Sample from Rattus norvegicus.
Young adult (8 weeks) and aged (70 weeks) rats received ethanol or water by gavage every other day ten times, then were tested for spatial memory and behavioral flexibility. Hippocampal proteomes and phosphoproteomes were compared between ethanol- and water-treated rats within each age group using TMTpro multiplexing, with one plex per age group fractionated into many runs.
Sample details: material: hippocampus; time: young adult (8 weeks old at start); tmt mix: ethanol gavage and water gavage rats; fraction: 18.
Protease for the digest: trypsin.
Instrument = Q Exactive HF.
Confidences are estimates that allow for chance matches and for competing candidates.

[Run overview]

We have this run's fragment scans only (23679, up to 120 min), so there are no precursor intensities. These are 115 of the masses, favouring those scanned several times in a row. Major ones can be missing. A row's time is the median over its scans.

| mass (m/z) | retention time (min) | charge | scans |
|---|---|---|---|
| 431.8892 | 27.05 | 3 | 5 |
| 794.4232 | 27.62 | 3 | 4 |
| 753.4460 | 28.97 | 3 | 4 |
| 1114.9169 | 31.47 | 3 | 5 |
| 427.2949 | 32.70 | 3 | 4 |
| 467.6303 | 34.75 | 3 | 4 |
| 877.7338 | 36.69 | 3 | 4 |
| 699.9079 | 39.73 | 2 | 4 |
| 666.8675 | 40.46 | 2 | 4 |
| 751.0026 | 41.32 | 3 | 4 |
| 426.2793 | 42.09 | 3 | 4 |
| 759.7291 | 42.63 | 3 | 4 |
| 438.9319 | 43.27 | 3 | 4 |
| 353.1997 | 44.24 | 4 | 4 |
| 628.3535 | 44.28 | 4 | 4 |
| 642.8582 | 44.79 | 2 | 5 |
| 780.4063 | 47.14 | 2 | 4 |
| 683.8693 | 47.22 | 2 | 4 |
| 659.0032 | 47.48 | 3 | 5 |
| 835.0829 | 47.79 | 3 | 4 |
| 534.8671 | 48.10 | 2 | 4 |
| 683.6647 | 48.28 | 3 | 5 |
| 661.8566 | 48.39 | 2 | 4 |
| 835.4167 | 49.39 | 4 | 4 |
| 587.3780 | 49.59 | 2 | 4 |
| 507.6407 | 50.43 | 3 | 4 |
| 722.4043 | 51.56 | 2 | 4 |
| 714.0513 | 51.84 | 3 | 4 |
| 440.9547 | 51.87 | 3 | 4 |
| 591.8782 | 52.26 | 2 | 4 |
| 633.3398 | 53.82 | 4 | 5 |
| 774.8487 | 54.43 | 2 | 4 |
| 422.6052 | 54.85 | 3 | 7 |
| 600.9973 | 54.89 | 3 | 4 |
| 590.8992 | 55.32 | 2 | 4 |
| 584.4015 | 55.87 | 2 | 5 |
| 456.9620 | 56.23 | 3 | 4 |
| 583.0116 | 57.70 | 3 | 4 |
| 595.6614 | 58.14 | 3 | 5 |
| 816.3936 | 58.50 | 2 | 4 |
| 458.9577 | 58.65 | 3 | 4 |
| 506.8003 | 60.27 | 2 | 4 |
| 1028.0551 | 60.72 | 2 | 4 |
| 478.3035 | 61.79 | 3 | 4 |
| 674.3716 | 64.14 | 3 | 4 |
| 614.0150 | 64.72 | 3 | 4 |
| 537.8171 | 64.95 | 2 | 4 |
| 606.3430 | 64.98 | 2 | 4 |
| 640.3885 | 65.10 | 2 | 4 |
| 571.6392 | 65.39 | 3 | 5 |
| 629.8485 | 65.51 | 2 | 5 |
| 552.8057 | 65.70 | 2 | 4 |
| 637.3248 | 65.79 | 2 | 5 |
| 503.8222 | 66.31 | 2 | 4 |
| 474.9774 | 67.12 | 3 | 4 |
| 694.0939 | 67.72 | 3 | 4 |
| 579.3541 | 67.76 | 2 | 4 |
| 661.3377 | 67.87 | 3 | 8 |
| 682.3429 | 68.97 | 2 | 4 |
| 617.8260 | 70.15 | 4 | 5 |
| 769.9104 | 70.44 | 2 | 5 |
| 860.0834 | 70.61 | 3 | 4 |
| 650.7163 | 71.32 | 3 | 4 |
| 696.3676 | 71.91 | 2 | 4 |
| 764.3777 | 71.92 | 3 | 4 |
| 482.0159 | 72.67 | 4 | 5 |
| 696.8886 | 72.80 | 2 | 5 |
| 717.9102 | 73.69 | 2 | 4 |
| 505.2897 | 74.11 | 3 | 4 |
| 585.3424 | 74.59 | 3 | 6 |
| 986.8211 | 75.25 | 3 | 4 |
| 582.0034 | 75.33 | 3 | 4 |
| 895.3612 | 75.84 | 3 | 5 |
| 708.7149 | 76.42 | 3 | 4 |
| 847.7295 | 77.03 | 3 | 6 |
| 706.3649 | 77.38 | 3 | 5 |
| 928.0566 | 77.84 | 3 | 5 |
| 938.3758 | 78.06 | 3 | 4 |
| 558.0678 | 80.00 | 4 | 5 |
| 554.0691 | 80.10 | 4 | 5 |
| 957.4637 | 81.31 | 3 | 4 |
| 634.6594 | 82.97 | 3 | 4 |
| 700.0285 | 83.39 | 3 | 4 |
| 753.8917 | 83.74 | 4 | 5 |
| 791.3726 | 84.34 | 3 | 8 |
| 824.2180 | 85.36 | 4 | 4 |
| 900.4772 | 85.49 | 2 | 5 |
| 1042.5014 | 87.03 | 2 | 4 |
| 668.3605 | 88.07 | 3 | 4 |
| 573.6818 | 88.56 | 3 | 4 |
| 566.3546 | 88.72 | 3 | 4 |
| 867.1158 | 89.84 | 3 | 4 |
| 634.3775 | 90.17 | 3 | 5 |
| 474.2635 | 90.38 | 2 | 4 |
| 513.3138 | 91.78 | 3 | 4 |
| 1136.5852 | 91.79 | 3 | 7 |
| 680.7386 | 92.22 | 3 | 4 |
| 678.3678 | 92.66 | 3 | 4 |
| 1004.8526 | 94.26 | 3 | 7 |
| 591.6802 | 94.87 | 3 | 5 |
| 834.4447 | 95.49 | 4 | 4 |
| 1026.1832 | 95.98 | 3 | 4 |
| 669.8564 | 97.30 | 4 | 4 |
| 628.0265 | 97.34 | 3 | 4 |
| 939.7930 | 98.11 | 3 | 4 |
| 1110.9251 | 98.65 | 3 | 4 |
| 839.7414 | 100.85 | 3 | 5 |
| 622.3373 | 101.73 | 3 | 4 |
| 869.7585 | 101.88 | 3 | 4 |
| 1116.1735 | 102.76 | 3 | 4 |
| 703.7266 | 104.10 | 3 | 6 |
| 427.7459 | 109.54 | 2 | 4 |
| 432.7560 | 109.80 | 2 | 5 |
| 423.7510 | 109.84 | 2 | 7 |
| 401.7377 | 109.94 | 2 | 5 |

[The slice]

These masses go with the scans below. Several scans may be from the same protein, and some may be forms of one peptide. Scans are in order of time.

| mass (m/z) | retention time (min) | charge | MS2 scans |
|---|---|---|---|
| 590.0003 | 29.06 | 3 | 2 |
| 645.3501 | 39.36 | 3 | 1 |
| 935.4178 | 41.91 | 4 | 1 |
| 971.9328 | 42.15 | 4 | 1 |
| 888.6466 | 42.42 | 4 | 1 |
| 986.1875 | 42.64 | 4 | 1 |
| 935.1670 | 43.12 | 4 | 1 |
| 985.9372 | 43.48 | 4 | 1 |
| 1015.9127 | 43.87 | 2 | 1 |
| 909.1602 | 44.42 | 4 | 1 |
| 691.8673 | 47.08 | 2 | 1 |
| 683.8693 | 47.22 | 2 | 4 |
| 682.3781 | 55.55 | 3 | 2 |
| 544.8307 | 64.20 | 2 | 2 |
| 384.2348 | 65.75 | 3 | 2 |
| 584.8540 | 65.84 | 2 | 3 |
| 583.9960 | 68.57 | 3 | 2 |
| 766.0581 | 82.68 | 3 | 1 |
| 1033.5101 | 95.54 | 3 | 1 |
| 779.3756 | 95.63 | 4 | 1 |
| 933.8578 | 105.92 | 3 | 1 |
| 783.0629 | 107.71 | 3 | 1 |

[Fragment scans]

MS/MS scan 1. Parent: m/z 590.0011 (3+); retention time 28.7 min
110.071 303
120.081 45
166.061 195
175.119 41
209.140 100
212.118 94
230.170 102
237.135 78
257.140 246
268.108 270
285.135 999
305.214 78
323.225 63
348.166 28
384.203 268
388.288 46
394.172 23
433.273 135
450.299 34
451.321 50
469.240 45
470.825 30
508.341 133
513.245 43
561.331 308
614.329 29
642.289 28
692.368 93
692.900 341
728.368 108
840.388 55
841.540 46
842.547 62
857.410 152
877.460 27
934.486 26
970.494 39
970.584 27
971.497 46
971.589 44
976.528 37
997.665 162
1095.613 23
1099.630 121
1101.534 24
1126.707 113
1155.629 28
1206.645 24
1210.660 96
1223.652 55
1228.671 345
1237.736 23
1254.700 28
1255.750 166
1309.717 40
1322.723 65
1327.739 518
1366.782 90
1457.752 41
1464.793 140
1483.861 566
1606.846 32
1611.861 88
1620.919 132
Top candidate: FHVEEEGK(tmtpro)GK(tmtpro)
Confidence: 99%
Next best: nothing close
Peaks accounted for:
110.071 303 Imm-H
120.081 45 Imm-F
166.061 195 n/a
175.119 41 n/a
209.140 100 internal-HV-CO
212.118 94 n/a
230.170 102 n/a
237.135 78 internal-HV
257.140 246 a2
268.108 270 n/a
285.135 999 b2
305.214 78 whole tag
323.225 63 n/a
348.166 28 n/a
384.203 268 b3
388.288 46 n/a
394.172 23 n/a
433.273 135 n/a
450.299 34 n/a
451.321 50 y1
469.240 45 n/a
470.825 30 y3²⁺
508.341 133 y2
513.245 43 b4
561.331 308 n/a
614.329 29 n/a
642.289 28 b5
692.368 93 n/a
692.900 341 y7²⁺
728.368 108 n/a
840.388 55 n/a
841.540 46 n/a
842.547 62 n/a
857.410 152 n/a
877.460 27 n/a
934.486 26 n/a
970.494 39 n/a
970.584 27 n/a
971.497 46 n/a
971.589 44 n/a
976.528 37 n/a
997.665 162 y4
1095.613 23 n/a
1099.630 121 n/a
1101.534 24 n/a
1126.707 113 y5
1155.629 28 n/a
1206.645 24 n/a
1210.660 96 n/a
1223.652 55 n/a
1228.671 345 n/a
1237.736 23 y6-H2O
1254.700 28 n/a
1255.750 166 y6
1309.717 40 n/a
1322.723 65 n/a
1327.739 518 n/a
1366.782 90 y7-H2O
1457.752 41 n/a
1464.793 140 n/a
1483.861 566 y8
1606.846 32 n/a
1611.861 88 n/a
1620.919 132 y9

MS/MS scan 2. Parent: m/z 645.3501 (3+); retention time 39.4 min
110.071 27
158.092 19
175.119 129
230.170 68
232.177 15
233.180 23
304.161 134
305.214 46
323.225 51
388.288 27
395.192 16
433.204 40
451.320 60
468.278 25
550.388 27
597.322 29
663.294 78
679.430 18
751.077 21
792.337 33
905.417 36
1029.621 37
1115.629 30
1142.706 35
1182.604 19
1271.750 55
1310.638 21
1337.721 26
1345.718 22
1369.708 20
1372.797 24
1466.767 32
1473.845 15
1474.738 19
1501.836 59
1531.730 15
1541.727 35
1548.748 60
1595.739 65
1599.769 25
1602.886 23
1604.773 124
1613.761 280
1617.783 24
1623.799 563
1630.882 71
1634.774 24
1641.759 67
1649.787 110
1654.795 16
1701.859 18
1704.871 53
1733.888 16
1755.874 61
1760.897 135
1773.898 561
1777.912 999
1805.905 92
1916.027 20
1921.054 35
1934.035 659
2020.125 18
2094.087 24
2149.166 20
Top candidate: (tmtpro)-YEK(tmtpro)LETEEER
Confidence: 99%
Next best: nothing close
Peaks accounted for:
110.071 27 n/a
158.092 19 y1-NH3
175.119 129 y1
230.170 68 n/a
232.177 15 n/a
233.180 23 n/a
304.161 134 y2
305.214 46 whole tag
323.225 51 n/a
388.288 27 n/a
395.192 16 n/a
433.204 40 y3
451.320 60 n/a
468.278 25 b1
550.388 27 n/a
597.322 29 b2
663.294 78 y5
679.430 18 n/a
751.077 21 n/a
792.337 33 y6
905.417 36 y7
1029.621 37 b3
1115.629 30 n/a
1142.706 35 b4
1182.604 19 n/a
1271.750 55 b5
1310.638 21 n/a
1337.721 26 y8
1345.718 22 n/a
1369.708 20 n/a
1372.797 24 b6
1466.767 32 y9
1473.845 15 a7
1474.738 19 n/a
1501.836 59 b7
1531.730 15 n/a
1541.727 35 n/a
1548.748 60 n/a
1595.739 65 n/a
1599.769 25 n/a
1602.886 23 a8
1604.773 124 n/a
1613.761 280 n/a
1617.783 24 n/a
1623.799 563 n/a
1630.882 71 b8
1634.774 24 n/a
1641.759 67 n/a
1649.787 110 n/a
1654.795 16 n/a
1701.859 18 n/a
1704.871 53 n/a
1733.888 16 n/a
1755.874 61 n/a
1760.897 135 n/a
1773.898 561 n/a
1777.912 999 n/a
1805.905 92 n/a
1916.027 20 n/a
1921.054 35 n/a
1934.035 659 precursor
2020.125 18 n/a
2094.087 24 n/a
2149.166 20 n/a

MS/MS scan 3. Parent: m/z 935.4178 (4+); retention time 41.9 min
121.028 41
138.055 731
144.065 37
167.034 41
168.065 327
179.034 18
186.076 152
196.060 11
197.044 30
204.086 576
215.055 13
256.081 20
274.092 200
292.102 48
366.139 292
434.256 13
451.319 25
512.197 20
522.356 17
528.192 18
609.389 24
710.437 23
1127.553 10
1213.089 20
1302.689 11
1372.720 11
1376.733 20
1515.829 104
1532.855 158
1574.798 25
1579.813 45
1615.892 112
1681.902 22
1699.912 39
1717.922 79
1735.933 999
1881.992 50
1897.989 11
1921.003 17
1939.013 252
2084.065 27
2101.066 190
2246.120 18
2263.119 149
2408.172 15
Top candidate: (tmtpro)-EQNFTSAK(tmtpro) with an N-glycan of about 2206 Da, composition not settled
Confidence: 90%
Next best: nothing close
Peaks accounted for:
121.028 41 n/a
138.055 731 ox HexNAc fragment
144.065 37 ox HexNAc fragment
167.034 41 n/a
168.065 327 ox HexNAc-2H2O
179.034 18 n/a
186.076 152 ox HexNAc-H2O
196.060 11 n/a
197.044 30 n/a
204.086 576 ox HexNAc
215.055 13 n/a
256.081 20 n/a
274.092 200 ox NeuAc-H2O
292.102 48 ox NeuAc
366.139 292 ox HexHexNAc
434.256 13 b1
451.319 25 y1
512.197 20 ox HexHexNAcFuc
522.356 17 y2
528.192 18 ox Hex2HexNAc
609.389 24 y3
710.437 23 y4
1127.553 10 n/a
1213.089 20 Y5²⁺
1302.689 11 n/a
1372.720 11 n/a
1376.733 20 n/a
1515.829 104 n/a
1532.855 158 Y0
1574.798 25 n/a
1579.813 45 n/a
1615.892 112 n/a
1681.902 22 n/a
1699.912 39 n/a
1717.922 79 n/a
1735.933 999 Y1
1881.992 50 Y1+Fuc
1897.989 11 n/a
1921.003 17 n/a
1939.013 252 Y2
2084.065 27 n/a
2101.066 190 Y3
2246.120 18 n/a
2263.119 149 Y4
2408.172 15 n/a

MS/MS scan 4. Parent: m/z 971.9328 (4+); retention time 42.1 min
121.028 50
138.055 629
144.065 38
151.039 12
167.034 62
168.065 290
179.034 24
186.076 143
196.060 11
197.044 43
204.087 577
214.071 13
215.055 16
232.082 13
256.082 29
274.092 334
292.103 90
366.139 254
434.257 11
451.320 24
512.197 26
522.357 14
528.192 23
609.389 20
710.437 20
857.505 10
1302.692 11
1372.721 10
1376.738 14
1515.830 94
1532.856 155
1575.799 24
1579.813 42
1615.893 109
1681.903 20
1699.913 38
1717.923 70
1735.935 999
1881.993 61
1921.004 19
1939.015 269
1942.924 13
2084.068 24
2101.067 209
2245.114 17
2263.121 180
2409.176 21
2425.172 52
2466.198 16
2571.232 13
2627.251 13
Top candidate: (tmtpro)-EQN(HexNAc4Hex5Fuc1NeuAc2)FTSAK(tmtpro) picked at isotope +1
Confidence: 90%
Next best: nothing close
Peaks accounted for:
121.028 50 n/a
138.055 629 ox HexNAc fragment
144.065 38 ox HexNAc fragment
151.039 12 n/a
167.034 62 n/a
168.065 290 ox HexNAc-2H2O
179.034 24 n/a
186.076 143 ox HexNAc-H2O
196.060 11 n/a
197.044 43 n/a
204.087 577 ox HexNAc
214.071 13 n/a
215.055 16 n/a
232.082 13 n/a
256.082 29 n/a
274.092 334 ox NeuAc-H2O
292.103 90 ox NeuAc
366.139 254 ox HexHexNAc
434.257 11 b1
451.320 24 y1
512.197 26 ox HexHexNAcFuc
522.357 14 y2
528.192 23 ox Hex2HexNAc
609.389 20 y3
710.437 20 y4
857.505 10 y5
1302.692 11 n/a
1372.721 10 n/a
1376.738 14 n/a
1515.830 94 n/a
1532.856 155 Y0
1575.799 24 n/a
1579.813 42 n/a
1615.893 109 n/a
1681.903 20 n/a
1699.913 38 n/a
1717.923 70 n/a
1735.935 999 Y1
1881.993 61 Y1+Fuc
1921.004 19 n/a
1939.015 269 Y2
1942.924 13 n/a
2084.068 24 n/a
2101.067 209 Y3
2245.114 17 n/a
2263.121 180 Y4
2409.176 21 n/a
2425.172 52 Y5
2466.198 16 n/a
2571.232 13 n/a
2627.251 13 n/a

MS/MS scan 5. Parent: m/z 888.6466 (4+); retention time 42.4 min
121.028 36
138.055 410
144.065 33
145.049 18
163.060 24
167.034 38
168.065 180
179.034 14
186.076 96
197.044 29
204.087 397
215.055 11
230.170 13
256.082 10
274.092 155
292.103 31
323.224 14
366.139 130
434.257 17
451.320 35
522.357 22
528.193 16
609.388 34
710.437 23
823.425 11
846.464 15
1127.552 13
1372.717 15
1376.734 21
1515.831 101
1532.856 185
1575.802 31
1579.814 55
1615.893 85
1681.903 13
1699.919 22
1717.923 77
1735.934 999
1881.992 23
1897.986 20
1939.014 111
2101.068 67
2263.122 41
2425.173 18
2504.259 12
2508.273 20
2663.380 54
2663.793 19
Top candidate: (tmtpro)-EQN(HexNAc3Hex6Fuc1NeuAc1)FTSAK(tmtpro)
Confidence: 90%
Next best: nothing close
Peaks accounted for:
121.028 36 n/a
138.055 410 ox HexNAc fragment
144.065 33 ox HexNAc fragment
145.049 18 n/a
163.060 24 n/a
167.034 38 n/a
168.065 180 ox HexNAc-2H2O
179.034 14 n/a
186.076 96 ox HexNAc-H2O
197.044 29 n/a
204.087 397 ox HexNAc
215.055 11 n/a
230.170 13 n/a
256.082 10 n/a
274.092 155 ox NeuAc-H2O
292.103 31 ox NeuAc
323.224 14 n/a
366.139 130 ox HexHexNAc
434.257 17 b1
451.320 35 y1
522.357 22 y2
528.193 16 ox Hex2HexNAc
609.388 34 y3
710.437 23 y4
823.425 11 b4
846.464 15 n/a
1127.552 13 n/a
1372.717 15 n/a
1376.734 21 n/a
1515.831 101 n/a
1532.856 185 Y0
1575.802 31 n/a
1579.814 55 n/a
1615.893 85 n/a
1681.903 13 n/a
1699.919 22 n/a
1717.923 77 n/a
1735.934 999 Y1
1881.992 23 Y1+Fuc
1897.986 20 n/a
1939.014 111 Y2
2101.068 67 Y3
2263.122 41 Y4
2425.173 18 Y5
2504.259 12 n/a
2508.273 20 n/a
2663.380 54 n/a
2663.793 19 n/a

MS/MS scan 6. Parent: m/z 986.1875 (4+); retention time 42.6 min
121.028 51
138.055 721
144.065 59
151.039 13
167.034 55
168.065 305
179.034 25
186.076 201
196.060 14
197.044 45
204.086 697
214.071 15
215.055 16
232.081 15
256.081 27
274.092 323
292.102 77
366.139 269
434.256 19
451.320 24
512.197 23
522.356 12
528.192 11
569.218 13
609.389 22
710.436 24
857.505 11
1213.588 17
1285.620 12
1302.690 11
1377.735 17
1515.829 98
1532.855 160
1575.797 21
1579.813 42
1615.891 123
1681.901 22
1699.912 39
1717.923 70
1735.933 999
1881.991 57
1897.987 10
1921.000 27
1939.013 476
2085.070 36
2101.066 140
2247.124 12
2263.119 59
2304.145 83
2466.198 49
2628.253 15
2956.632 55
Top candidate: (tmtpro)-EQNFTSAK(tmtpro) carrying about 2409 Da of N-glycan of unsettled composition
Confidence: 90%
Next best: nothing close
Peaks accounted for:
121.028 51 n/a
138.055 721 ox HexNAc fragment
144.065 59 ox HexNAc fragment
151.039 13 n/a
167.034 55 n/a
168.065 305 ox HexNAc-2H2O
179.034 25 n/a
186.076 201 ox HexNAc-H2O
196.060 14 n/a
197.044 45 n/a
204.086 697 ox HexNAc
214.071 15 n/a
215.055 16 n/a
232.081 15 n/a
256.081 27 n/a
274.092 323 ox NeuAc-H2O
292.102 77 ox NeuAc
366.139 269 ox HexHexNAc
434.256 19 b1
451.320 24 y1
512.197 23 ox HexHexNAcFuc
522.356 12 y2
528.192 11 ox Hex2HexNAc
569.218 13 n/a
609.389 22 y3
710.436 24 y4
857.505 11 y5
1213.588 17 n/a
1285.620 12 n/a
1302.690 11 n/a
1377.735 17 n/a
1515.829 98 n/a
1532.855 160 Y0
1575.797 21 n/a
1579.813 42 n/a
1615.891 123 n/a
1681.901 22 n/a
1699.912 39 n/a
1717.923 70 n/a
1735.933 999 Y1
1881.991 57 Y1+Fuc
1897.987 10 n/a
1921.000 27 n/a
1939.013 476 Y2
2085.070 36 Y2+Fuc
2101.066 140 Y3
2247.124 12 n/a
2263.119 59 Y4
2304.145 83 n/a
2466.198 49 n/a
2628.253 15 n/a
2956.632 55 n/a

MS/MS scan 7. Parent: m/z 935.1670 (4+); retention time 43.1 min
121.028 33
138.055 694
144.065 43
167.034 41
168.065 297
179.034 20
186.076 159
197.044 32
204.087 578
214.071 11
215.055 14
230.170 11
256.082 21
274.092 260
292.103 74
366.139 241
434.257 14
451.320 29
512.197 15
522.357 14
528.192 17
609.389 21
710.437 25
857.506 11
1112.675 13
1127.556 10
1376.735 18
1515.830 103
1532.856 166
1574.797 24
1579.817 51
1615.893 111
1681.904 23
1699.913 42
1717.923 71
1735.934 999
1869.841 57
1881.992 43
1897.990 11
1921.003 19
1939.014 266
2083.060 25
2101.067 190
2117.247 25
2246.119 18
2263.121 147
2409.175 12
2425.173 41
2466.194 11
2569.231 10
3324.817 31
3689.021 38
Top candidate: (tmtpro)-EQNFTSAK(tmtpro) plus an N-glycan near 2205 Da; its composition is open
Confidence: 90%
Next best: nothing close
Peaks accounted for:
121.028 33 n/a
138.055 694 ox HexNAc fragment
144.065 43 ox HexNAc fragment
167.034 41 n/a
168.065 297 ox HexNAc-2H2O
179.034 20 n/a
186.076 159 ox HexNAc-H2O
197.044 32 n/a
204.087 578 ox HexNAc
214.071 11 n/a
215.055 14 n/a
230.170 11 n/a
256.082 21 n/a
274.092 260 ox NeuAc-H2O
292.103 74 ox NeuAc
366.139 241 ox HexHexNAc
434.257 14 b1
451.320 29 y1
512.197 15 n/a
522.357 14 y2
528.192 17 ox Hex2HexNAc
609.389 21 y3
710.437 25 y4
857.506 11 y5
1112.675 13 n/a
1127.556 10 n/a
1376.735 18 n/a
1515.830 103 n/a
1532.856 166 Y0
1574.797 24 n/a
1579.817 51 n/a
1615.893 111 n/a
1681.904 23 n/a
1699.913 42 n/a
1717.923 71 n/a
1735.934 999 Y1
1869.841 57 n/a
1881.992 43 n/a
1897.990 11 n/a
1921.003 19 n/a
1939.014 266 Y2
2083.060 25 n/a
2101.067 190 Y3
2117.247 25 n/a
2246.119 18 n/a
2263.121 147 Y4
2409.175 12 n/a
2425.173 41 Y5
2466.194 11 n/a
2569.231 10 n/a
3324.817 31 n/a
3689.021 38 n/a

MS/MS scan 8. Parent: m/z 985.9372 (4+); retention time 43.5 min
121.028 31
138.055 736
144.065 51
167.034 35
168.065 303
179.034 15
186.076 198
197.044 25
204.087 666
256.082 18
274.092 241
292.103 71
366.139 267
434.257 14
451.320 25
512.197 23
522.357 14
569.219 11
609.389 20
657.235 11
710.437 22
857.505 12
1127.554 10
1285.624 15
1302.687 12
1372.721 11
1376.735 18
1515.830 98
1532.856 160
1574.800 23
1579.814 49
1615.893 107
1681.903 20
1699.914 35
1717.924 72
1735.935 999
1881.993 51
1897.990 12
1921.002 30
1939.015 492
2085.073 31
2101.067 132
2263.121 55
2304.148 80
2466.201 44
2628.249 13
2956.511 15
Top candidate: (tmtpro)-EQNFTSAK(tmtpro) plus an N-glycan near 2408 Da; its composition is open
Confidence: 90%
Next best: nothing close
Peaks accounted for:
121.028 31 n/a
138.055 736 ox HexNAc fragment
144.065 51 ox HexNAc fragment
167.034 35 n/a
168.065 303 ox HexNAc-2H2O
179.034 15 n/a
186.076 198 ox HexNAc-H2O
197.044 25 n/a
204.087 666 ox HexNAc
256.082 18 n/a
274.092 241 ox NeuAc-H2O
292.103 71 ox NeuAc
366.139 267 ox HexHexNAc
434.257 14 b1
451.320 25 y1
512.197 23 n/a
522.357 14 y2
569.219 11 n/a
609.389 20 y3
657.235 11 ox HexHexNAcNeuAc
710.437 22 y4
857.505 12 y5
1127.554 10 n/a
1285.624 15 n/a
1302.687 12 n/a
1372.721 11 n/a
1376.735 18 n/a
1515.830 98 n/a
1532.856 160 Y0
1574.800 23 n/a
1579.814 49 n/a
1615.893 107 n/a
1681.903 20 n/a
1699.914 35 n/a
1717.924 72 n/a
1735.935 999 Y1
1881.993 51 n/a
1897.990 12 n/a
1921.002 30 n/a
1939.015 492 Y2
2085.073 31 n/a
2101.067 132 Y3
2263.121 55 Y4
2304.148 80 n/a
2466.201 44 n/a
2628.249 13 n/a
2956.511 15 n/a

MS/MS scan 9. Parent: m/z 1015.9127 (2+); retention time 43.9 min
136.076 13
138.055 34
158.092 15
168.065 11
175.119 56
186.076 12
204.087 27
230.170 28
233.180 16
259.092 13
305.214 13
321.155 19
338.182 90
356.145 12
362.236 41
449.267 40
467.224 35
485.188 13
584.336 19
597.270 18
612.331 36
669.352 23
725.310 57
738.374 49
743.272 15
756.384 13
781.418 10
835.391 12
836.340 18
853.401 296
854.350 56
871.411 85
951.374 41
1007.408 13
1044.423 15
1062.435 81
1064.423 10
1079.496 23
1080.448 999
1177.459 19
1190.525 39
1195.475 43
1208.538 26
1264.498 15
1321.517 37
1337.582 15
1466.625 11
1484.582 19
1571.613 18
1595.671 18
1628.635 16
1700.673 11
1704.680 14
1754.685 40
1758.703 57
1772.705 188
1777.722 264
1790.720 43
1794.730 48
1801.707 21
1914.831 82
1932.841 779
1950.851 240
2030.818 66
Top candidate: (tmtpro)-GSYGS(ph)DPEEEEEYR
Confidence: 99%
Next best: nothing close
Peaks accounted for:
136.076 13 Imm-Y
138.055 34 n/a
158.092 15 y1-NH3
168.065 11 n/a
175.119 56 y1
186.076 12 n/a
204.087 27 n/a
230.170 28 n/a
233.180 16 n/a
259.092 13 internal-EE
305.214 13 whole tag
321.155 19 y2-NH3
338.182 90 y2
356.145 12 internal-PEE
362.236 41 b1
449.267 40 b2
467.224 35 y3
485.188 13 internal-PEEE
584.336 19 a3
597.270 18 n/a
612.331 36 b3
669.352 23 b4
725.310 57 y5
738.374 49 b5-H3PO4
743.272 15 internal-PEEEEE
756.384 13 n/a
781.418 10 n/a
835.391 12 n/a
836.340 18 n/a
853.401 296 b6-H3PO4
854.350 56 y6
871.411 85 n/a
951.374 41 b6
1007.408 13 precursor-NH3²⁺
1044.423 15 n/a
1062.435 81 y8-H2O
1064.423 10 n/a
1079.496 23 b8-H3PO4
1080.448 999 y8
1177.459 19 n/a
1190.525 39 n/a
1195.475 43 y9
1208.538 26 b9-H3PO4
1264.498 15 y10-H3PO4
1321.517 37 y11-H3PO4
1337.582 15 b10-H3PO4
1466.625 11 b11-H3PO4
1484.582 19 y12-H3PO4
1571.613 18 y13-H3PO4
1595.671 18 b12-H3PO4
1628.635 16 n/a
1700.673 11 n/a
1704.680 14 n/a
1754.685 40 n/a
1758.703 57 n/a
1772.705 188 n/a
1777.722 264 n/a
1790.720 43 n/a
1794.730 48 n/a
1801.707 21 n/a
1914.831 82 n/a
1932.841 779 n/a
1950.851 240 n/a
2030.818 66 precursor

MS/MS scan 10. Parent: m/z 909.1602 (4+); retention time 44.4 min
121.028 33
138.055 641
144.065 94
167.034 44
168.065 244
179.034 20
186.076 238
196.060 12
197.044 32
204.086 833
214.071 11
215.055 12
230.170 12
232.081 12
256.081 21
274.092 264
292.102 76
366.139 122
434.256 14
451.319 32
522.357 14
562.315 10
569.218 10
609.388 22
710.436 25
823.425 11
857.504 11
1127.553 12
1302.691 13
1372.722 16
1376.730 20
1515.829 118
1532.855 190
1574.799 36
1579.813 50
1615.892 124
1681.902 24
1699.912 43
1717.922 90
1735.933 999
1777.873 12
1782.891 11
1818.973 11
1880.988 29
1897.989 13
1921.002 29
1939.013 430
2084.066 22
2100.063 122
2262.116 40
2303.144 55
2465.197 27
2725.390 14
Top candidate: (tmtpro)-EQNFTSAK(tmtpro) carrying about 2101 Da of N-glycan of unsettled composition
Confidence: 90%
Next best: nothing close
Peaks accounted for:
121.028 33 n/a
138.055 641 ox HexNAc fragment
144.065 94 ox HexNAc fragment
167.034 44 n/a
168.065 244 ox HexNAc-2H2O
179.034 20 n/a
186.076 238 ox HexNAc-H2O
196.060 12 n/a
197.044 32 n/a
204.086 833 ox HexNAc
214.071 11 n/a
215.055 12 n/a
230.170 12 n/a
232.081 12 n/a
256.081 21 n/a
274.092 264 ox NeuAc-H2O
292.102 76 ox NeuAc
366.139 122 ox HexHexNAc
434.256 14 b1
451.319 32 y1
522.357 14 y2
562.315 10 b2
569.218 10 n/a
609.388 22 y3
710.436 25 y4
823.425 11 b4
857.504 11 y5
1127.553 12 n/a
1302.691 13 n/a
1372.722 16 n/a
1376.730 20 n/a
1515.829 118 n/a
1532.855 190 Y0
1574.799 36 n/a
1579.813 50 n/a
1615.892 124 n/a
1681.902 24 n/a
1699.912 43 n/a
1717.922 90 n/a
1735.933 999 Y1
1777.873 12 n/a
1782.891 11 n/a
1818.973 11 n/a
1880.988 29 n/a
1897.989 13 n/a
1921.002 29 n/a
1939.013 430 Y2
2084.066 22 n/a
2100.063 122 n/a
2262.116 40 n/a
2303.144 55 n/a
2465.197 27 n/a
2725.390 14 n/a

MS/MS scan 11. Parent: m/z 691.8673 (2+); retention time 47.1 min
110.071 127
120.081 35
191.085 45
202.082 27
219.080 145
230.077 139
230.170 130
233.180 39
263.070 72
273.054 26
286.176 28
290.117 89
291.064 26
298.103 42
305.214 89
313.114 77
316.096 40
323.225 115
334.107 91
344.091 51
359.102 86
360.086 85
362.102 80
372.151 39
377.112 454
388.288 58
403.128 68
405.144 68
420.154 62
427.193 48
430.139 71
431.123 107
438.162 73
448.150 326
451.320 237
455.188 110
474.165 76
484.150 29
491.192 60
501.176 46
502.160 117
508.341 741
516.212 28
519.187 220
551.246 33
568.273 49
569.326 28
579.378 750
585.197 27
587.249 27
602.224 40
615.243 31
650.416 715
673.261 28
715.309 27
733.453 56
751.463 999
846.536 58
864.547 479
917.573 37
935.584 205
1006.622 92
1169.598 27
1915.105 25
Top candidate: NDM(ox)AALTAAGK(tmtpro)
Confidence: 99%
Next best: nothing close
Peaks accounted for:
110.071 127 n/a
120.081 35 n/a
191.085 45 internal-M(ox)A-CO
202.082 27 a2
219.080 145 internal-M(ox)A
230.077 139 b2
230.170 130 n/a
233.180 39 n/a
263.070 72 internal-DM(ox)
273.054 26 n/a
286.176 28 internal-ALT
290.117 89 internal-M(ox)AA
291.064 26 n/a
298.103 42 n/a
305.214 89 whole tag
313.114 77 b3-CH4SO
316.096 40 n/a
323.225 115 n/a
334.107 91 internal-DM(ox)A
344.091 51 n/a
359.102 86 b3-H2O
360.086 85 b3-NH3
362.102 80 n/a
372.151 39 n/a
377.112 454 b3
388.288 58 n/a
403.128 68 n/a
405.144 68 internal-DM(ox)AA
420.154 62 a4
427.193 48 n/a
430.139 71 b4-H2O
431.123 107 b4-NH3
438.162 73 n/a
448.150 326 b4
451.320 237 y1
455.188 110 b5-CH4SO
474.165 76 n/a
484.150 29 n/a
491.192 60 a5
501.176 46 b5-H2O
502.160 117 b5-NH3
508.341 741 y2
516.212 28 n/a
519.187 220 b5
551.246 33 n/a
568.273 49 b6-CH4SO
569.326 28 n/a
579.378 750 y3
585.197 27 n/a
587.249 27 n/a
602.224 40 n/a
615.243 31 b6-NH3
650.416 715 y4
673.261 28 n/a
715.309 27 b7-H2O
733.453 56 y5-H2O
751.463 999 y5
846.536 58 y6-H2O
864.547 479 y6
917.573 37 y7-H2O
935.584 205 y7
1006.622 92 y8
1169.598 27 n/a
1915.105 25 n/a

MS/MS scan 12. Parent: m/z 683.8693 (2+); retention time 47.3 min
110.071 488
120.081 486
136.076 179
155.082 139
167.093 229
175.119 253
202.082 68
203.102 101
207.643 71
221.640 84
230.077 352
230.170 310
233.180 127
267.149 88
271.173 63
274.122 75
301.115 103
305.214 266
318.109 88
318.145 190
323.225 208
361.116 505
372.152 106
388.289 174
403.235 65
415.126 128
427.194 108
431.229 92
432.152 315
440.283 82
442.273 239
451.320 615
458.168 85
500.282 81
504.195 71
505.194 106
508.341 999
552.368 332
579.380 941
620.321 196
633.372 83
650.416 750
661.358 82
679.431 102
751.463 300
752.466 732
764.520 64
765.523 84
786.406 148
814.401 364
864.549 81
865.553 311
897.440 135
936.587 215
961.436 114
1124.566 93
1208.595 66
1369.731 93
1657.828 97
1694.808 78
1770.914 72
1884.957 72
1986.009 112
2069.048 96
Against scan 11, the neutral mass is about 16.00 Da lighter. The peaks in common include scan 11's b2, y1, y2, y3, y4, y5 and y6. Moved by the same mass: that scan's b3 to 361.12, b4 to 432.15.
Top candidate: NDMAALTAAGK(tmtpro)
Confidence: 99%
Next best: nothing close
Peaks accounted for:
110.071 488 n/a
120.081 486 n/a
136.076 179 n/a
155.082 139 n/a
167.093 229 n/a
175.119 253 n/a
202.082 68 a2
203.102 101 n/a
207.643 71 n/a
221.640 84 n/a
230.077 352 b2
230.170 310 n/a
233.180 127 n/a
267.149 88 n/a
271.173 63 n/a
274.122 75 internal-MAA
301.115 103 n/a
305.214 266 whole tag
318.109 88 internal-DMA
318.145 190 n/a
323.225 208 n/a
361.116 505 b3
372.152 106 n/a
388.289 174 n/a
403.235 65 n/a
415.126 128 b4-NH3
427.194 108 n/a
431.229 92 n/a
432.152 315 b4
440.283 82 n/a
442.273 239 n/a
451.320 615 y1
458.168 85 n/a
500.282 81 n/a
504.195 71 n/a
505.194 106 n/a
508.341 999 y2
552.368 332 n/a
579.380 941 y3
620.321 196 n/a
633.372 83 n/a
650.416 750 y4
661.358 82 n/a
679.431 102 n/a
751.463 300 y5
752.466 732 n/a
764.520 64 n/a
765.523 84 n/a
786.406 148 n/a
814.401 364 n/a
864.549 81 y6
865.553 311 n/a
897.440 135 n/a
936.587 215 n/a
961.436 114 n/a
1124.566 93 n/a
1208.595 66 n/a
1369.731 93 n/a
1657.828 97 n/a
1694.808 78 n/a
1770.914 72 n/a
1884.957 72 n/a
1986.009 112 n/a
2069.048 96 n/a

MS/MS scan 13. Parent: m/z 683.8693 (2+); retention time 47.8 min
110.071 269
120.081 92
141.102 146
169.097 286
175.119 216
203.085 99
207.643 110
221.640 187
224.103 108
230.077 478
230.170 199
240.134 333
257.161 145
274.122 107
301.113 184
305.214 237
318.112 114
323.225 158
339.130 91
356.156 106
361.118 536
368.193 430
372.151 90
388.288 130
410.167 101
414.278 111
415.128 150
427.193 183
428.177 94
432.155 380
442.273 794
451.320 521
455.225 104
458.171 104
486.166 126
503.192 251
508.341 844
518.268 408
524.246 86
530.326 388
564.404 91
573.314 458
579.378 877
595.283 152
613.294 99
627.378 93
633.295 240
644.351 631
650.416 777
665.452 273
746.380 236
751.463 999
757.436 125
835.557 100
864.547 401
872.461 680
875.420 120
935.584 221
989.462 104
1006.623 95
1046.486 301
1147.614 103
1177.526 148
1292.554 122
The same precursor as scan 12 and at about the same time. Shared peaks include scan 12's b3, b4, y1, y2, y3, y4, y5 and y6.
Top candidate: NDMAALTAAGK(tmtpro)
Confidence: 99%
Next best: nothing close
Peaks accounted for:
110.071 269 n/a
120.081 92 n/a
141.102 146 n/a
169.097 286 n/a
175.119 216 n/a
203.085 99 n/a
207.643 110 n/a
221.640 187 n/a
224.103 108 n/a
230.077 478 b2
230.170 199 n/a
240.134 333 n/a
257.161 145 n/a
274.122 107 internal-MAA
301.113 184 n/a
305.214 237 whole tag
318.112 114 internal-DMA
323.225 158 n/a
339.130 91 n/a
356.156 106 n/a
361.118 536 b3
368.193 430 n/a
372.151 90 n/a
388.288 130 n/a
410.167 101 n/a
414.278 111 n/a
415.128 150 b4-NH3
427.193 183 n/a
428.177 94 n/a
432.155 380 b4
442.273 794 n/a
451.320 521 y1
455.225 104 n/a
458.171 104 n/a
486.166 126 b5-NH3
503.192 251 b5
508.341 844 y2
518.268 408 n/a
524.246 86 n/a
530.326 388 n/a
564.404 91 n/a
573.314 458 n/a
579.378 877 y3
595.283 152 n/a
613.294 99 n/a
627.378 93 n/a
633.295 240 n/a
644.351 631 n/a
650.416 777 y4
665.452 273 n/a
746.380 236 n/a
751.463 999 y5
757.436 125 n/a
835.557 100 n/a
864.547 401 y6
872.461 680 n/a
875.420 120 n/a
935.584 221 y7
989.462 104 n/a
1006.623 95 y8
1046.486 301 n/a
1147.614 103 n/a
1177.526 148 n/a
1292.554 122 n/a

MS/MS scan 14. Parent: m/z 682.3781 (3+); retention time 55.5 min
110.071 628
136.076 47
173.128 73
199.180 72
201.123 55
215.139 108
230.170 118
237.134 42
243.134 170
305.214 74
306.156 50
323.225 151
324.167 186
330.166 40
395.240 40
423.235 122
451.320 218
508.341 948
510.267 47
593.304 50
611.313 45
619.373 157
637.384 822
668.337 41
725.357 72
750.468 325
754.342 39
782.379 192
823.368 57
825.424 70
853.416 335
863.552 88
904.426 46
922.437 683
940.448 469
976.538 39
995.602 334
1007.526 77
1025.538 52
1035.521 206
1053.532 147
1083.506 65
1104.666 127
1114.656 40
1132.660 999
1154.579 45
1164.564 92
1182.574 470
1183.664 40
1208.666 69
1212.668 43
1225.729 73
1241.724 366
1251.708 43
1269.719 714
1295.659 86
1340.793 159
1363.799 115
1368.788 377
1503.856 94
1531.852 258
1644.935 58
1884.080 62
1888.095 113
Top candidate: VSHVSTGGGASLELLEGK(tmtpro)
Confidence: 99%
Next best: nothing close
Peaks accounted for:
110.071 628 Imm-H
136.076 47 n/a
173.128 73 internal-SL-CO
199.180 72 n/a
201.123 55 internal-SL
215.139 108 internal-LE-CO
230.170 118 n/a
237.134 42 internal-HV
243.134 170 internal-LE
305.214 74 whole tag
306.156 50 n/a
323.225 151 n/a
324.167 186 b3
330.166 40 internal-SLE
395.240 40 a4
423.235 122 b4
451.320 218 y1
508.341 948 y2
510.267 47 b5
593.304 50 b6-H2O
611.313 45 b6
619.373 157 y3-H2O
637.384 822 y3
668.337 41 b7
725.357 72 b8
750.468 325 y4
754.342 39 n/a
782.379 192 b9
823.368 57 n/a
825.424 70 a10
853.416 335 b10
863.552 88 y5
904.426 46 n/a
922.437 683 b11-H2O
940.448 469 b11
976.538 39 n/a
995.602 334 n/a
1007.526 77 n/a
1025.538 52 a12
1035.521 206 b12-H2O
1053.532 147 b12
1083.506 65 n/a
1104.666 127 n/a
1114.656 40 n/a
1132.660 999 n/a
1154.579 45 a13
1164.564 92 b13-H2O
1182.574 470 b13
1183.664 40 n/a
1208.666 69 n/a
1212.668 43 n/a
1225.729 73 n/a
1241.724 366 n/a
1251.708 43 n/a
1269.719 714 n/a
1295.659 86 b14
1340.793 159 n/a
1363.799 115 n/a
1368.788 377 n/a
1503.856 94 n/a
1531.852 258 n/a
1644.935 58 n/a
1884.080 62 n/a
1888.095 113 n/a

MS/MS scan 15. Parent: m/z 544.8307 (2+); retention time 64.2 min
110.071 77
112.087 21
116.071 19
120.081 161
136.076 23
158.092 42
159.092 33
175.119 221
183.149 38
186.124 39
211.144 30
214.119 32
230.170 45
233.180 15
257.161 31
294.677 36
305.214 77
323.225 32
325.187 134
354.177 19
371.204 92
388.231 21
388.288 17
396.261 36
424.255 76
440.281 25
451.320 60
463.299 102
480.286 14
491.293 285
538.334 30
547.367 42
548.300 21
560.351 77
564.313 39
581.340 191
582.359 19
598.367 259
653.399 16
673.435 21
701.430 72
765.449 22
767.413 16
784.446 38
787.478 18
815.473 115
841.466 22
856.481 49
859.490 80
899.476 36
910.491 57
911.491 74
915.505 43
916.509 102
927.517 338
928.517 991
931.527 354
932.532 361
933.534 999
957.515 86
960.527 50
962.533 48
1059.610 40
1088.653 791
Top candidate: (tmtpro)-WPLAAAR
Confidence: 65%
Next best: nothing close
Peaks accounted for:
110.071 77 n/a
112.087 21 Imm-R-NH3
116.071 19 n/a
120.081 161 n/a
136.076 23 n/a
158.092 42 y1-NH3
159.092 33 Imm-W
175.119 221 y1
183.149 38 n/a
186.124 39 n/a
211.144 30 n/a
214.119 32 n/a
230.170 45 n/a
233.180 15 n/a
257.161 31 n/a
294.677 36 n/a
305.214 77 whole tag
323.225 32 n/a
325.187 134 n/a
354.177 19 n/a
371.204 92 y4-NH3
388.231 21 y4
388.288 17 n/a
396.261 36 n/a
424.255 76 n/a
440.281 25 n/a
451.320 60 n/a
463.299 102 a1
480.286 14 n/a
491.293 285 b1
538.334 30 n/a
547.367 42 n/a
548.300 21 n/a
560.351 77 a2
564.313 39 n/a
581.340 191 y6-NH3
582.359 19 n/a
598.367 259 y6
653.399 16 n/a
673.435 21 a3
701.430 72 b3
765.449 22 n/a
767.413 16 n/a
784.446 38 n/a
787.478 18 n/a
815.473 115 n/a
841.466 22 n/a
856.481 49 n/a
859.490 80 n/a
899.476 36 n/a
910.491 57 n/a
911.491 74 n/a
915.505 43 n/a
916.509 102 n/a
927.517 338 n/a
928.517 991 n/a
931.527 354 n/a
932.532 361 n/a
933.534 999 n/a
957.515 86 n/a
960.527 50 n/a
962.533 48 n/a
1059.610 40 n/a
1088.653 791 precursor

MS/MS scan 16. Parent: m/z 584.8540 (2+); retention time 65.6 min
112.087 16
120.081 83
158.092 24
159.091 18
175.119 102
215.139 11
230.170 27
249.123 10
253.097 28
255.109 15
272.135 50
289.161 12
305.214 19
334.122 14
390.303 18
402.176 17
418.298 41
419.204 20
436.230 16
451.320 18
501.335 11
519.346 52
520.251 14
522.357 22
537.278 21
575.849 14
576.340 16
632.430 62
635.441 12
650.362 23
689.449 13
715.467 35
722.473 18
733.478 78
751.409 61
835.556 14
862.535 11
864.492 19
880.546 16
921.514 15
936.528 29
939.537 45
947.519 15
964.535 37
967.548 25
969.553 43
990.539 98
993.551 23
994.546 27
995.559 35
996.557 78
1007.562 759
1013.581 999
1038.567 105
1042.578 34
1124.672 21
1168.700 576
Top candidate: (tmtpro)-LTLTFNR
Confidence: 99%
Next best: nothing close
Peaks accounted for:
112.087 16 Imm-R-NH3
120.081 83 Imm-F
158.092 24 y1-NH3
159.091 18 n/a
175.119 102 y1
215.139 11 n/a
230.170 27 n/a
249.123 10 n/a
253.097 28 n/a
255.109 15 n/a
272.135 50 y2-NH3
289.161 12 y2
305.214 19 whole tag
334.122 14 n/a
390.303 18 a1
402.176 17 n/a
418.298 41 b1
419.204 20 y3-NH3
436.230 16 y3
451.320 18 n/a
501.335 11 b2-H2O
519.346 52 b2
520.251 14 y4-NH3
522.357 22 n/a
537.278 21 y4
575.849 14 precursor-H2O²⁺
576.340 16 precursor-NH3²⁺
632.430 62 b3
635.441 12 n/a
650.362 23 y5
689.449 13 n/a
715.467 35 b4-H2O
722.473 18 n/a
733.478 78 b4
751.409 61 y6
835.556 14 n/a
862.535 11 b5-H2O
864.492 19 n/a
880.546 16 b5
921.514 15 n/a
936.528 29 n/a
939.537 45 n/a
947.519 15 n/a
964.535 37 n/a
967.548 25 n/a
969.553 43 n/a
990.539 98 n/a
993.551 23 n/a
994.546 27 n/a
995.559 35 n/a
996.557 78 n/a
1007.562 759 n/a
1013.581 999 n/a
1038.567 105 n/a
1042.578 34 n/a
1124.672 21 n/a
1168.700 576 precursor

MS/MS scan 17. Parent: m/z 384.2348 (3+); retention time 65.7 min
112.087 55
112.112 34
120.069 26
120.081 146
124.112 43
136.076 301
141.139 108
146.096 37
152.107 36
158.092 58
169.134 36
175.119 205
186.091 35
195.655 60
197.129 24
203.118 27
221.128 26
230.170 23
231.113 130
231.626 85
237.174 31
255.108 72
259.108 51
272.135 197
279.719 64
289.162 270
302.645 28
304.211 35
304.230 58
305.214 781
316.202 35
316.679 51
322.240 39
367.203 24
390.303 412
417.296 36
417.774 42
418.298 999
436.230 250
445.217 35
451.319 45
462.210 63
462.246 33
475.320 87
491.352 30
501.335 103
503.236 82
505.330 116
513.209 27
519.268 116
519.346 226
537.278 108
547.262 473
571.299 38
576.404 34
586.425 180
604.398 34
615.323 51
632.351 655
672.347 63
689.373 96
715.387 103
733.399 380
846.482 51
Relative to scan 16, this peptide measures about 18.01 Da lighter. Recurring here: that scan's b1, b2, y1, y2 and y3. Moved by the same mass: that scan's y4 to 519.27, y5 to 632.35, y6 to 733.40.
Top candidate: (tmtpro)-LTLT(-h2o)FNR
Confidence: 75%
Next best: nothing close
Peaks accounted for:
112.087 55 Imm-R-NH3
112.112 34 n/a
120.069 26 n/a
120.081 146 Imm-F
124.112 43 n/a
136.076 301 n/a
141.139 108 n/a
146.096 37 n/a
152.107 36 n/a
158.092 58 y1-NH3
169.134 36 internal-LT(-h2o)-CO
175.119 205 y1
186.091 35 n/a
195.655 60 n/a
197.129 24 internal-LT(-h2o)
203.118 27 internal-T(-h2o)F-CO
221.128 26 n/a
230.170 23 n/a
231.113 130 internal-T(-h2o)F
231.626 85 n/a
237.174 31 n/a
255.108 72 n/a
259.108 51 n/a
272.135 197 y2-NH3
279.719 64 n/a
289.162 270 y2
302.645 28 n/a
304.211 35 n/a
304.230 58 n/a
305.214 781 whole tag
316.202 35 n/a
316.679 51 y5²⁺
322.240 39 n/a
367.203 24 y6²⁺
390.303 412 a1
417.296 36 n/a
417.774 42 n/a
418.298 999 b1
436.230 250 y3
445.217 35 n/a
451.319 45 n/a
462.210 63 n/a
462.246 33 n/a
475.320 87 n/a
491.352 30 a2
501.335 103 b2-H2O
503.236 82 n/a
505.330 116 n/a
513.209 27 n/a
519.268 116 y4
519.346 226 b2
537.278 108 n/a
547.262 473 n/a
571.299 38 n/a
576.404 34 n/a
586.425 180 n/a
604.398 34 n/a
615.323 51 y5-NH3
632.351 655 y5
672.347 63 n/a
689.373 96 n/a
715.387 103 y6-H2O
733.399 380 y6
846.482 51 n/a

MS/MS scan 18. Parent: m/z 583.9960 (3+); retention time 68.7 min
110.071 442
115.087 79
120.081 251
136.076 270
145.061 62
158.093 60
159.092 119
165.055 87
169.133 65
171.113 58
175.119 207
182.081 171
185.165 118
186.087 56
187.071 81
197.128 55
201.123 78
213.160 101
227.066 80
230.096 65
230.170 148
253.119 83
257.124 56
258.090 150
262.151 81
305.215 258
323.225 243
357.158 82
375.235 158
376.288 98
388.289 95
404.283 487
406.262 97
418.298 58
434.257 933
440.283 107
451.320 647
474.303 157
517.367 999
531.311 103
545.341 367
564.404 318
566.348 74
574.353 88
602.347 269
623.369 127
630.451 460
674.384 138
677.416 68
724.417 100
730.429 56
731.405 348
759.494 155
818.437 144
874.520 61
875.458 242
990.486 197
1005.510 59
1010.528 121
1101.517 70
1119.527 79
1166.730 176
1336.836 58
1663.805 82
Top candidate: (tmtpro)-VLIEDGSGEAVLSR picked at isotope +1
Confidence: 99%
Next best: nothing close
Peaks accounted for:
110.071 442 n/a
115.087 79 n/a
120.081 251 n/a
136.076 270 n/a
145.061 62 n/a
158.093 60 y1-NH3
159.092 119 n/a
165.055 87 n/a
169.133 65 n/a
171.113 58 n/a
175.119 207 y1
182.081 171 n/a
185.165 118 n/a
186.087 56 n/a
187.071 81 n/a
197.128 55 n/a
201.123 78 n/a
213.160 101 n/a
227.066 80 n/a
230.096 65 n/a
230.170 148 n/a
253.119 83 n/a
257.124 56 n/a
258.090 150 n/a
262.151 81 y2
305.215 258 whole tag
323.225 243 n/a
357.158 82 n/a
375.235 158 y3
376.288 98 a1
388.289 95 n/a
404.283 487 b1
406.262 97 n/a
418.298 58 n/a
434.257 933 n/a
440.283 107 n/a
451.320 647 n/a
474.303 157 y4
517.367 999 b2
531.311 103 n/a
545.341 367 y5
564.404 318 n/a
566.348 74 n/a
574.353 88 n/a
602.347 269 n/a
623.369 127 n/a
630.451 460 b3
674.384 138 y6
677.416 68 n/a
724.417 100 n/a
730.429 56 n/a
731.405 348 y7
759.494 155 b4
818.437 144 y8
874.520 61 b5
875.458 242 y9
990.486 197 y10
1005.510 59 n/a
1010.528 121 n/a
1101.517 70 y11-H2O
1119.527 79 y11
1166.730 176 n/a
1336.836 58 n/a
1663.805 82 n/a

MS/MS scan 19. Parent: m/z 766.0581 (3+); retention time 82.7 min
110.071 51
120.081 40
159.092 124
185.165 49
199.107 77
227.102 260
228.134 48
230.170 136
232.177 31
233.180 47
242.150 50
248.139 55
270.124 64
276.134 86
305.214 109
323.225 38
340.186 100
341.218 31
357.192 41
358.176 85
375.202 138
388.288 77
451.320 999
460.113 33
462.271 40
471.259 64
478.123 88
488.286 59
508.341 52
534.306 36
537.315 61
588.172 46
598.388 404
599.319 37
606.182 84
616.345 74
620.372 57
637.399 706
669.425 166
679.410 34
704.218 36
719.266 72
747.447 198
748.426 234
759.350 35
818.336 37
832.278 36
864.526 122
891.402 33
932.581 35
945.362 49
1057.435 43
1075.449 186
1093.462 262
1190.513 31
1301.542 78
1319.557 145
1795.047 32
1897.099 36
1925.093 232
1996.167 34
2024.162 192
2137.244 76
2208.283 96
Top candidate: QFVLQC(cam)DSDPELVQWK(tmtpro)
Confidence: 99%
Next best: nothing close
Peaks accounted for:
110.071 51 n/a
120.081 40 Imm-F
159.092 124 Imm-W
185.165 49 n/a
199.107 77 internal-PE-CO
227.102 260 internal-PE
228.134 48 internal-VQ
230.170 136 n/a
232.177 31 n/a
233.180 47 n/a
242.150 50 internal-LQ
248.139 55 a2
270.124 64 n/a
276.134 86 b2
305.214 109 whole tag
323.225 38 n/a
340.186 100 internal-PEL
341.218 31 internal-VLQ
357.192 41 b3-H2O
358.176 85 b3-NH3
375.202 138 b3
388.288 77 n/a
451.320 999 y1
460.113 33 n/a
462.271 40 n/a
471.259 64 b4-NH3
478.123 88 internal-C(cam)DSD
488.286 59 b4
508.341 52 n/a
534.306 36 n/a
537.315 61 n/a
588.172 46 n/a
598.388 404 n/a
599.319 37 b5-NH3
606.182 84 n/a
616.345 74 b5
620.372 57 y2-NH3
637.399 706 y2
669.425 166 n/a
679.410 34 n/a
704.218 36 n/a
719.266 72 n/a
747.447 198 y3-H2O
748.426 234 y3-NH3
759.350 35 b6-NH3
818.336 37 n/a
832.278 36 n/a
864.526 122 y4
891.402 33 b7
932.581 35 n/a
945.362 49 n/a
1057.435 43 n/a
1075.449 186 b9-H2O
1093.462 262 b9
1190.513 31 b10
1301.542 78 b11-H2O
1319.557 145 b11
1795.047 32 n/a
1897.099 36 n/a
1925.093 232 n/a
1996.167 34 n/a
2024.162 192 n/a
2137.244 76 n/a
2208.283 96 n/a

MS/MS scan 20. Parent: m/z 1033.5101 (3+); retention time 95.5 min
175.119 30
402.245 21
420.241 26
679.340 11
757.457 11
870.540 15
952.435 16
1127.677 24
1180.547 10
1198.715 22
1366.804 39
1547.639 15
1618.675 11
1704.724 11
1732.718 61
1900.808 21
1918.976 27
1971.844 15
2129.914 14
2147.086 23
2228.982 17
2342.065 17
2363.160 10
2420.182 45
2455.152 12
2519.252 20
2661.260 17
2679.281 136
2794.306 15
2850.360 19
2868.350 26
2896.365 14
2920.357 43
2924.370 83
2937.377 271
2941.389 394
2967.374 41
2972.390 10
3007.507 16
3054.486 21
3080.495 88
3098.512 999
Top candidate: unknown

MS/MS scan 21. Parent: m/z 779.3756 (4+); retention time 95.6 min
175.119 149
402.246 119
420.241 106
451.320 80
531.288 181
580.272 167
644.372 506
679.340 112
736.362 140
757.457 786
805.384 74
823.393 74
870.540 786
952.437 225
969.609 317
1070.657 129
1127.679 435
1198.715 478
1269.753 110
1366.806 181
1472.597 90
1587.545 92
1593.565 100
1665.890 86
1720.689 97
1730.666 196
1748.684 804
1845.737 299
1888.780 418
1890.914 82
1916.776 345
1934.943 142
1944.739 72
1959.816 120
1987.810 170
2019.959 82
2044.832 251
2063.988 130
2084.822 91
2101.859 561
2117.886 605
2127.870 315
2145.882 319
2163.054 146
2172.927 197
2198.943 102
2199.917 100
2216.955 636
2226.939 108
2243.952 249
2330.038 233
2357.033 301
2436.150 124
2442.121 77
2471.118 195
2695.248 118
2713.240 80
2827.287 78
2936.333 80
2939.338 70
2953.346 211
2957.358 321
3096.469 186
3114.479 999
Top candidate: (tmtpro)-DC(cam)VGSEVENAC(cam)ANPAAGTVILLENLR with a calcium ion in place of two protons (+37.947 Da) (unlocalised)
Confidence: 90%
Next best: nothing close
Peaks accounted for:
175.119 149 y1
402.246 119 y3
420.241 106 b1
451.320 80 n/a
531.288 181 y4
580.272 167 b2
644.372 506 y5
679.340 112 b3
736.362 140 b4
757.457 786 y6
805.384 74 b5-H2O
823.393 74 b5
870.540 786 y7
952.437 225 b6
969.609 317 y8
1070.657 129 y9
1127.679 435 y10
1198.715 478 y11
1269.753 110 y12
1366.806 181 y13
1472.597 90 n/a
1587.545 92 n/a
1593.565 100 n/a
1665.890 86 n/a
1720.689 97 a13
1730.666 196 b13-H2O
1748.684 804 b13
1845.737 299 b14
1888.780 418 a15
1890.914 82 n/a
1916.776 345 b15
1934.943 142 n/a
1944.739 72 n/a
1959.816 120 a16
1987.810 170 b16
2019.959 82 n/a
2044.832 251 b17
2063.988 130 y19
2084.822 91 n/a
2101.859 561 n/a
2117.886 605 a18
2127.870 315 b18-H2O
2145.882 319 b18
2163.054 146 y20
2172.927 197 n/a
2198.943 102 n/a
2199.917 100 n/a
2216.955 636 n/a
2226.939 108 b19-H2O
2243.952 249 n/a
2330.038 233 n/a
2357.033 301 n/a
2436.150 124 y23
2442.121 77 n/a
2471.118 195 b21
2695.248 118 y25
2713.240 80 b23
2827.287 78 b24
2936.333 80 n/a
2939.338 70 n/a
2953.346 211 n/a
2957.358 321 n/a
3096.469 186 n/a
3114.479 999 precursor

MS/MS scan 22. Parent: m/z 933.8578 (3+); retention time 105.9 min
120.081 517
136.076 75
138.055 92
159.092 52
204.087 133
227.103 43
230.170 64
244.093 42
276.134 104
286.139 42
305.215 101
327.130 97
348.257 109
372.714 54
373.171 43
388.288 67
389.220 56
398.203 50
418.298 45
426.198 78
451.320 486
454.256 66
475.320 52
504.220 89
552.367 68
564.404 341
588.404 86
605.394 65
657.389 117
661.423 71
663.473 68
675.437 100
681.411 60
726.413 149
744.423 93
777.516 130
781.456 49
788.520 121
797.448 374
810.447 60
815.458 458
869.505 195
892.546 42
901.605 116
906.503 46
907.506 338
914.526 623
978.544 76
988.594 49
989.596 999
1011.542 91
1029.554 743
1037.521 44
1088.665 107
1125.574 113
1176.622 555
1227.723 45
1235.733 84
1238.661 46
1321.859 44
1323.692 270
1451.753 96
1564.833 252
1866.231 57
Top candidate: (tmtpro)-PPSASAVDFFQLFVPDNVLK(tmtpro)
Confidence: 99%
Next best: nothing close
Peaks accounted for:
120.081 517 Imm-F
136.076 75 n/a
138.055 92 n/a
159.092 52 n/a
204.087 133 n/a
227.103 43 n/a
230.170 64 n/a
244.093 42 n/a
276.134 104 internal-FQ
286.139 42 internal-AVD
305.215 101 whole tag
327.130 97 internal-PDN
348.257 109 n/a
372.714 54 n/a
373.171 43 internal-SAVD
388.288 67 n/a
389.220 56 internal-FQL
398.203 50 n/a
418.298 45 n/a
426.198 78 internal-VPDN
451.320 486 y1
454.256 66 n/a
475.320 52 n/a
504.220 89 n/a
552.367 68 n/a
564.404 341 y2
588.404 86 n/a
605.394 65 n/a
657.389 117 b4
661.423 71 n/a
663.473 68 y3
675.437 100 n/a
681.411 60 n/a
726.413 149 b5-H2O
744.423 93 b5
777.516 130 y4
781.456 49 n/a
788.520 121 n/a
797.448 374 b6-H2O
810.447 60 n/a
815.458 458 b6
869.505 195 n/a
892.546 42 y5
901.605 116 n/a
906.503 46 n/a
907.506 338 n/a
914.526 623 b7
978.544 76 n/a
988.594 49 n/a
989.596 999 y6
1011.542 91 b8-H2O
1029.554 743 b8
1037.521 44 n/a
1088.665 107 y7
1125.574 113 n/a
1176.622 555 b9
1227.723 45 n/a
1235.733 84 y8
1238.661 46 n/a
1321.859 44 n/a
1323.692 270 b10
1451.753 96 b11
1564.833 252 b12
1866.231 57 n/a

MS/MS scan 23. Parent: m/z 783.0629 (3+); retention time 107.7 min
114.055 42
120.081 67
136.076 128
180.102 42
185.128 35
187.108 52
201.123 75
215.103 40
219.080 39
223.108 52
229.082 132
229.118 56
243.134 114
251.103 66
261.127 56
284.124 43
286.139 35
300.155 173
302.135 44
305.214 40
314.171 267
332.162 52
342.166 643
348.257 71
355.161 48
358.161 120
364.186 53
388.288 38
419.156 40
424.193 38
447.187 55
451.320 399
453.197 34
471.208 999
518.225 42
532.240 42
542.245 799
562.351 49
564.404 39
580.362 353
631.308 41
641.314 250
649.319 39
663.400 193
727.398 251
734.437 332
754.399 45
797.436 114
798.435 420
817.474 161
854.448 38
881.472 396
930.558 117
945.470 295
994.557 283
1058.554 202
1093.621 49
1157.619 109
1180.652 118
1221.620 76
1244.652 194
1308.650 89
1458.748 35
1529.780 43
Top candidate: (ac)-ADLEAVLADVSYLM(ox)AM(ox)EK(tmtpro)
Confidence: 99%
Next best: nothing close
Peaks accounted for:
114.055 42 b1
120.081 67 n/a
136.076 128 Imm-Y
180.102 42 n/a
185.128 35 internal-LA
187.108 52 internal-VS
201.123 75 internal-DL-CO
215.103 40 internal-DV
219.080 39 internal-M(ox)A
223.108 52 internal-SY-CO
229.082 132 b2
229.118 56 internal-DL
243.134 114 internal-LE
251.103 66 internal-SY
261.127 56 internal-LM(ox)
284.124 43 internal-DVS-H2O
286.139 35 internal-ADV
300.155 173 internal-EAV
302.135 44 internal-DVS
305.214 40 whole tag
314.171 267 a3
332.162 52 internal-LM(ox)A
342.166 643 b3
348.257 71 n/a
355.161 48 n/a
358.161 120 internal-DLE
364.186 53 internal-SYL
388.288 38 n/a
419.156 40 n/a
424.193 38 internal-YLM(ox)
447.187 55 n/a
451.320 399 y1
453.197 34 b4-H2O
471.208 999 b4
518.225 42 n/a
532.240 42 n/a
542.245 799 b5
562.351 49 y2-H2O
564.404 39 n/a
580.362 353 y2
631.308 41 n/a
641.314 250 b6
649.319 39 n/a
663.400 193 y3-CH4SO
727.398 251 y3
734.437 332 y4-CH4SO
754.399 45 b7
797.436 114 n/a
798.435 420 y4
817.474 161 n/a
854.448 38 n/a
881.472 396 y5-CH4SO
930.558 117 n/a
945.470 295 y5
994.557 283 y6-CH4SO
1058.554 202 y6
1093.621 49 n/a
1157.619 109 y7-CH4SO
1180.652 118 n/a
1221.620 76 y7
1244.652 194 y8-CH4SO
1308.650 89 y8
1458.748 35 y10-CH4SO
1529.780 43 y11-CH4SO

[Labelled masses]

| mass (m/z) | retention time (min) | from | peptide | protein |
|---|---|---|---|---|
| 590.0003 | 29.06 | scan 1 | FHVEEEGK(tmtpro)GK(tmtpro) | Pgk1 |
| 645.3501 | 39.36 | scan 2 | (tmtpro)-YEK(tmtpro)LETEEER | Grk2 |
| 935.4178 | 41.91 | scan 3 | (tmtpro)-EQNFTSAK(tmtpro) with an N-glycan of about 2206 Da, composition not settled | Cd47 (or a close relative) |
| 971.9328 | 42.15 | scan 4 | (tmtpro)-EQN(HexNAc4Hex5Fuc1NeuAc2)FTSAK(tmtpro) picked at isotope +1 | Cd47 (or a close relative) |
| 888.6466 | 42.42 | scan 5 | (tmtpro)-EQN(HexNAc3Hex6Fuc1NeuAc1)FTSAK(tmtpro) | Cd47 (or a close relative) |
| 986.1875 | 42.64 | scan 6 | (tmtpro)-EQNFTSAK(tmtpro) plus an N-glycan near 2409 Da; its composition is open | Cd47 (or a close relative) |
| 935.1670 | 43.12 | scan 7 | (tmtpro)-EQNFTSAK(tmtpro) with an N-glycan of about 2205 Da, composition not settled | Cd47 (or a close relative) |
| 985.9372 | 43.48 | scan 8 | (tmtpro)-EQNFTSAK(tmtpro) with an N-glycan of about 2408 Da, composition not settled | Cd47 (or a close relative) |
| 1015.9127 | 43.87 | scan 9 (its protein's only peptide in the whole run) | (tmtpro)-GSYGS(ph)DPEEEEEYR | Tjp2 (rests on one peptide) |
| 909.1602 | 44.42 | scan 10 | (tmtpro)-EQNFTSAK(tmtpro) plus an N-glycan near 2101 Da; its composition is open | Cd47 (or a close relative) |
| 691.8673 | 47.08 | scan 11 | NDM(ox)AALTAAGK(tmtpro) | Atp5f1c |
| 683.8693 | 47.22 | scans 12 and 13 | NDMAALTAAGK(tmtpro) | Atp5f1c |
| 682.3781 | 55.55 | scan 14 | VSHVSTGGGASLELLEGK(tmtpro) | Pgk1 |
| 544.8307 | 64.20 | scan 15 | (tmtpro)-WPLAAAR (uncertain) | Cd47, if the peptide is right |
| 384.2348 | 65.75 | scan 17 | (tmtpro)-LTLT(-h2o)FNR (uncertain) | Atp5f1c, if the peptide is right |
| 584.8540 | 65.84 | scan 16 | (tmtpro)-LTLTFNR | Atp5f1c |
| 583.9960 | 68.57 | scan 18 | (tmtpro)-VLIEDGSGEAVLSR picked at isotope +1 | C3 |
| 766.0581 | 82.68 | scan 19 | QFVLQC(cam)DSDPELVQWK(tmtpro) | Grk2 |
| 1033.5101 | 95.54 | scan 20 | unassigned | - |
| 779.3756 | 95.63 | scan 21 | (tmtpro)-DC(cam)VGSEVENAC(cam)ANPAAGTVILLENLR with a calcium ion in place of two protons (+37.947 Da); the site is not settled | Pgk1 |
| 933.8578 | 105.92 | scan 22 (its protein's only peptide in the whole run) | (tmtpro)-PPSASAVDFFQLFVPDNVLK(tmtpro) | Pgbd5 (rests on one peptide) |
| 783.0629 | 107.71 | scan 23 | (ac)-ADLEAVLADVSYLM(ox)AM(ox)EK(tmtpro) | Grk2 (or a close relative) |

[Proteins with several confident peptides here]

- Scans 1, 14 and 21: 3 peptides of Phosphoglycerate kinase 1 (Pgk1, P16617). These scans cover residues 98-133 and 389-406 of its 417 residues.
- Scans 2, 19 and 23: 3 peptides of Beta-adrenergic receptor kinase 1 (Grk2, P26817). These scans cover residues 2-19, 92-101 and 629-644 of its 689 residues. 1 of the peptides could also come from a close relative.
- Scans 11, 12, 13 and 16: 2 peptides of ATP synthase F(1) complex subunit gamma, mitochondrial (Atp5f1c, P35435). These scans cover residues 91-101 and 246-252 of its 273 residues. Scan 17 may belong here too.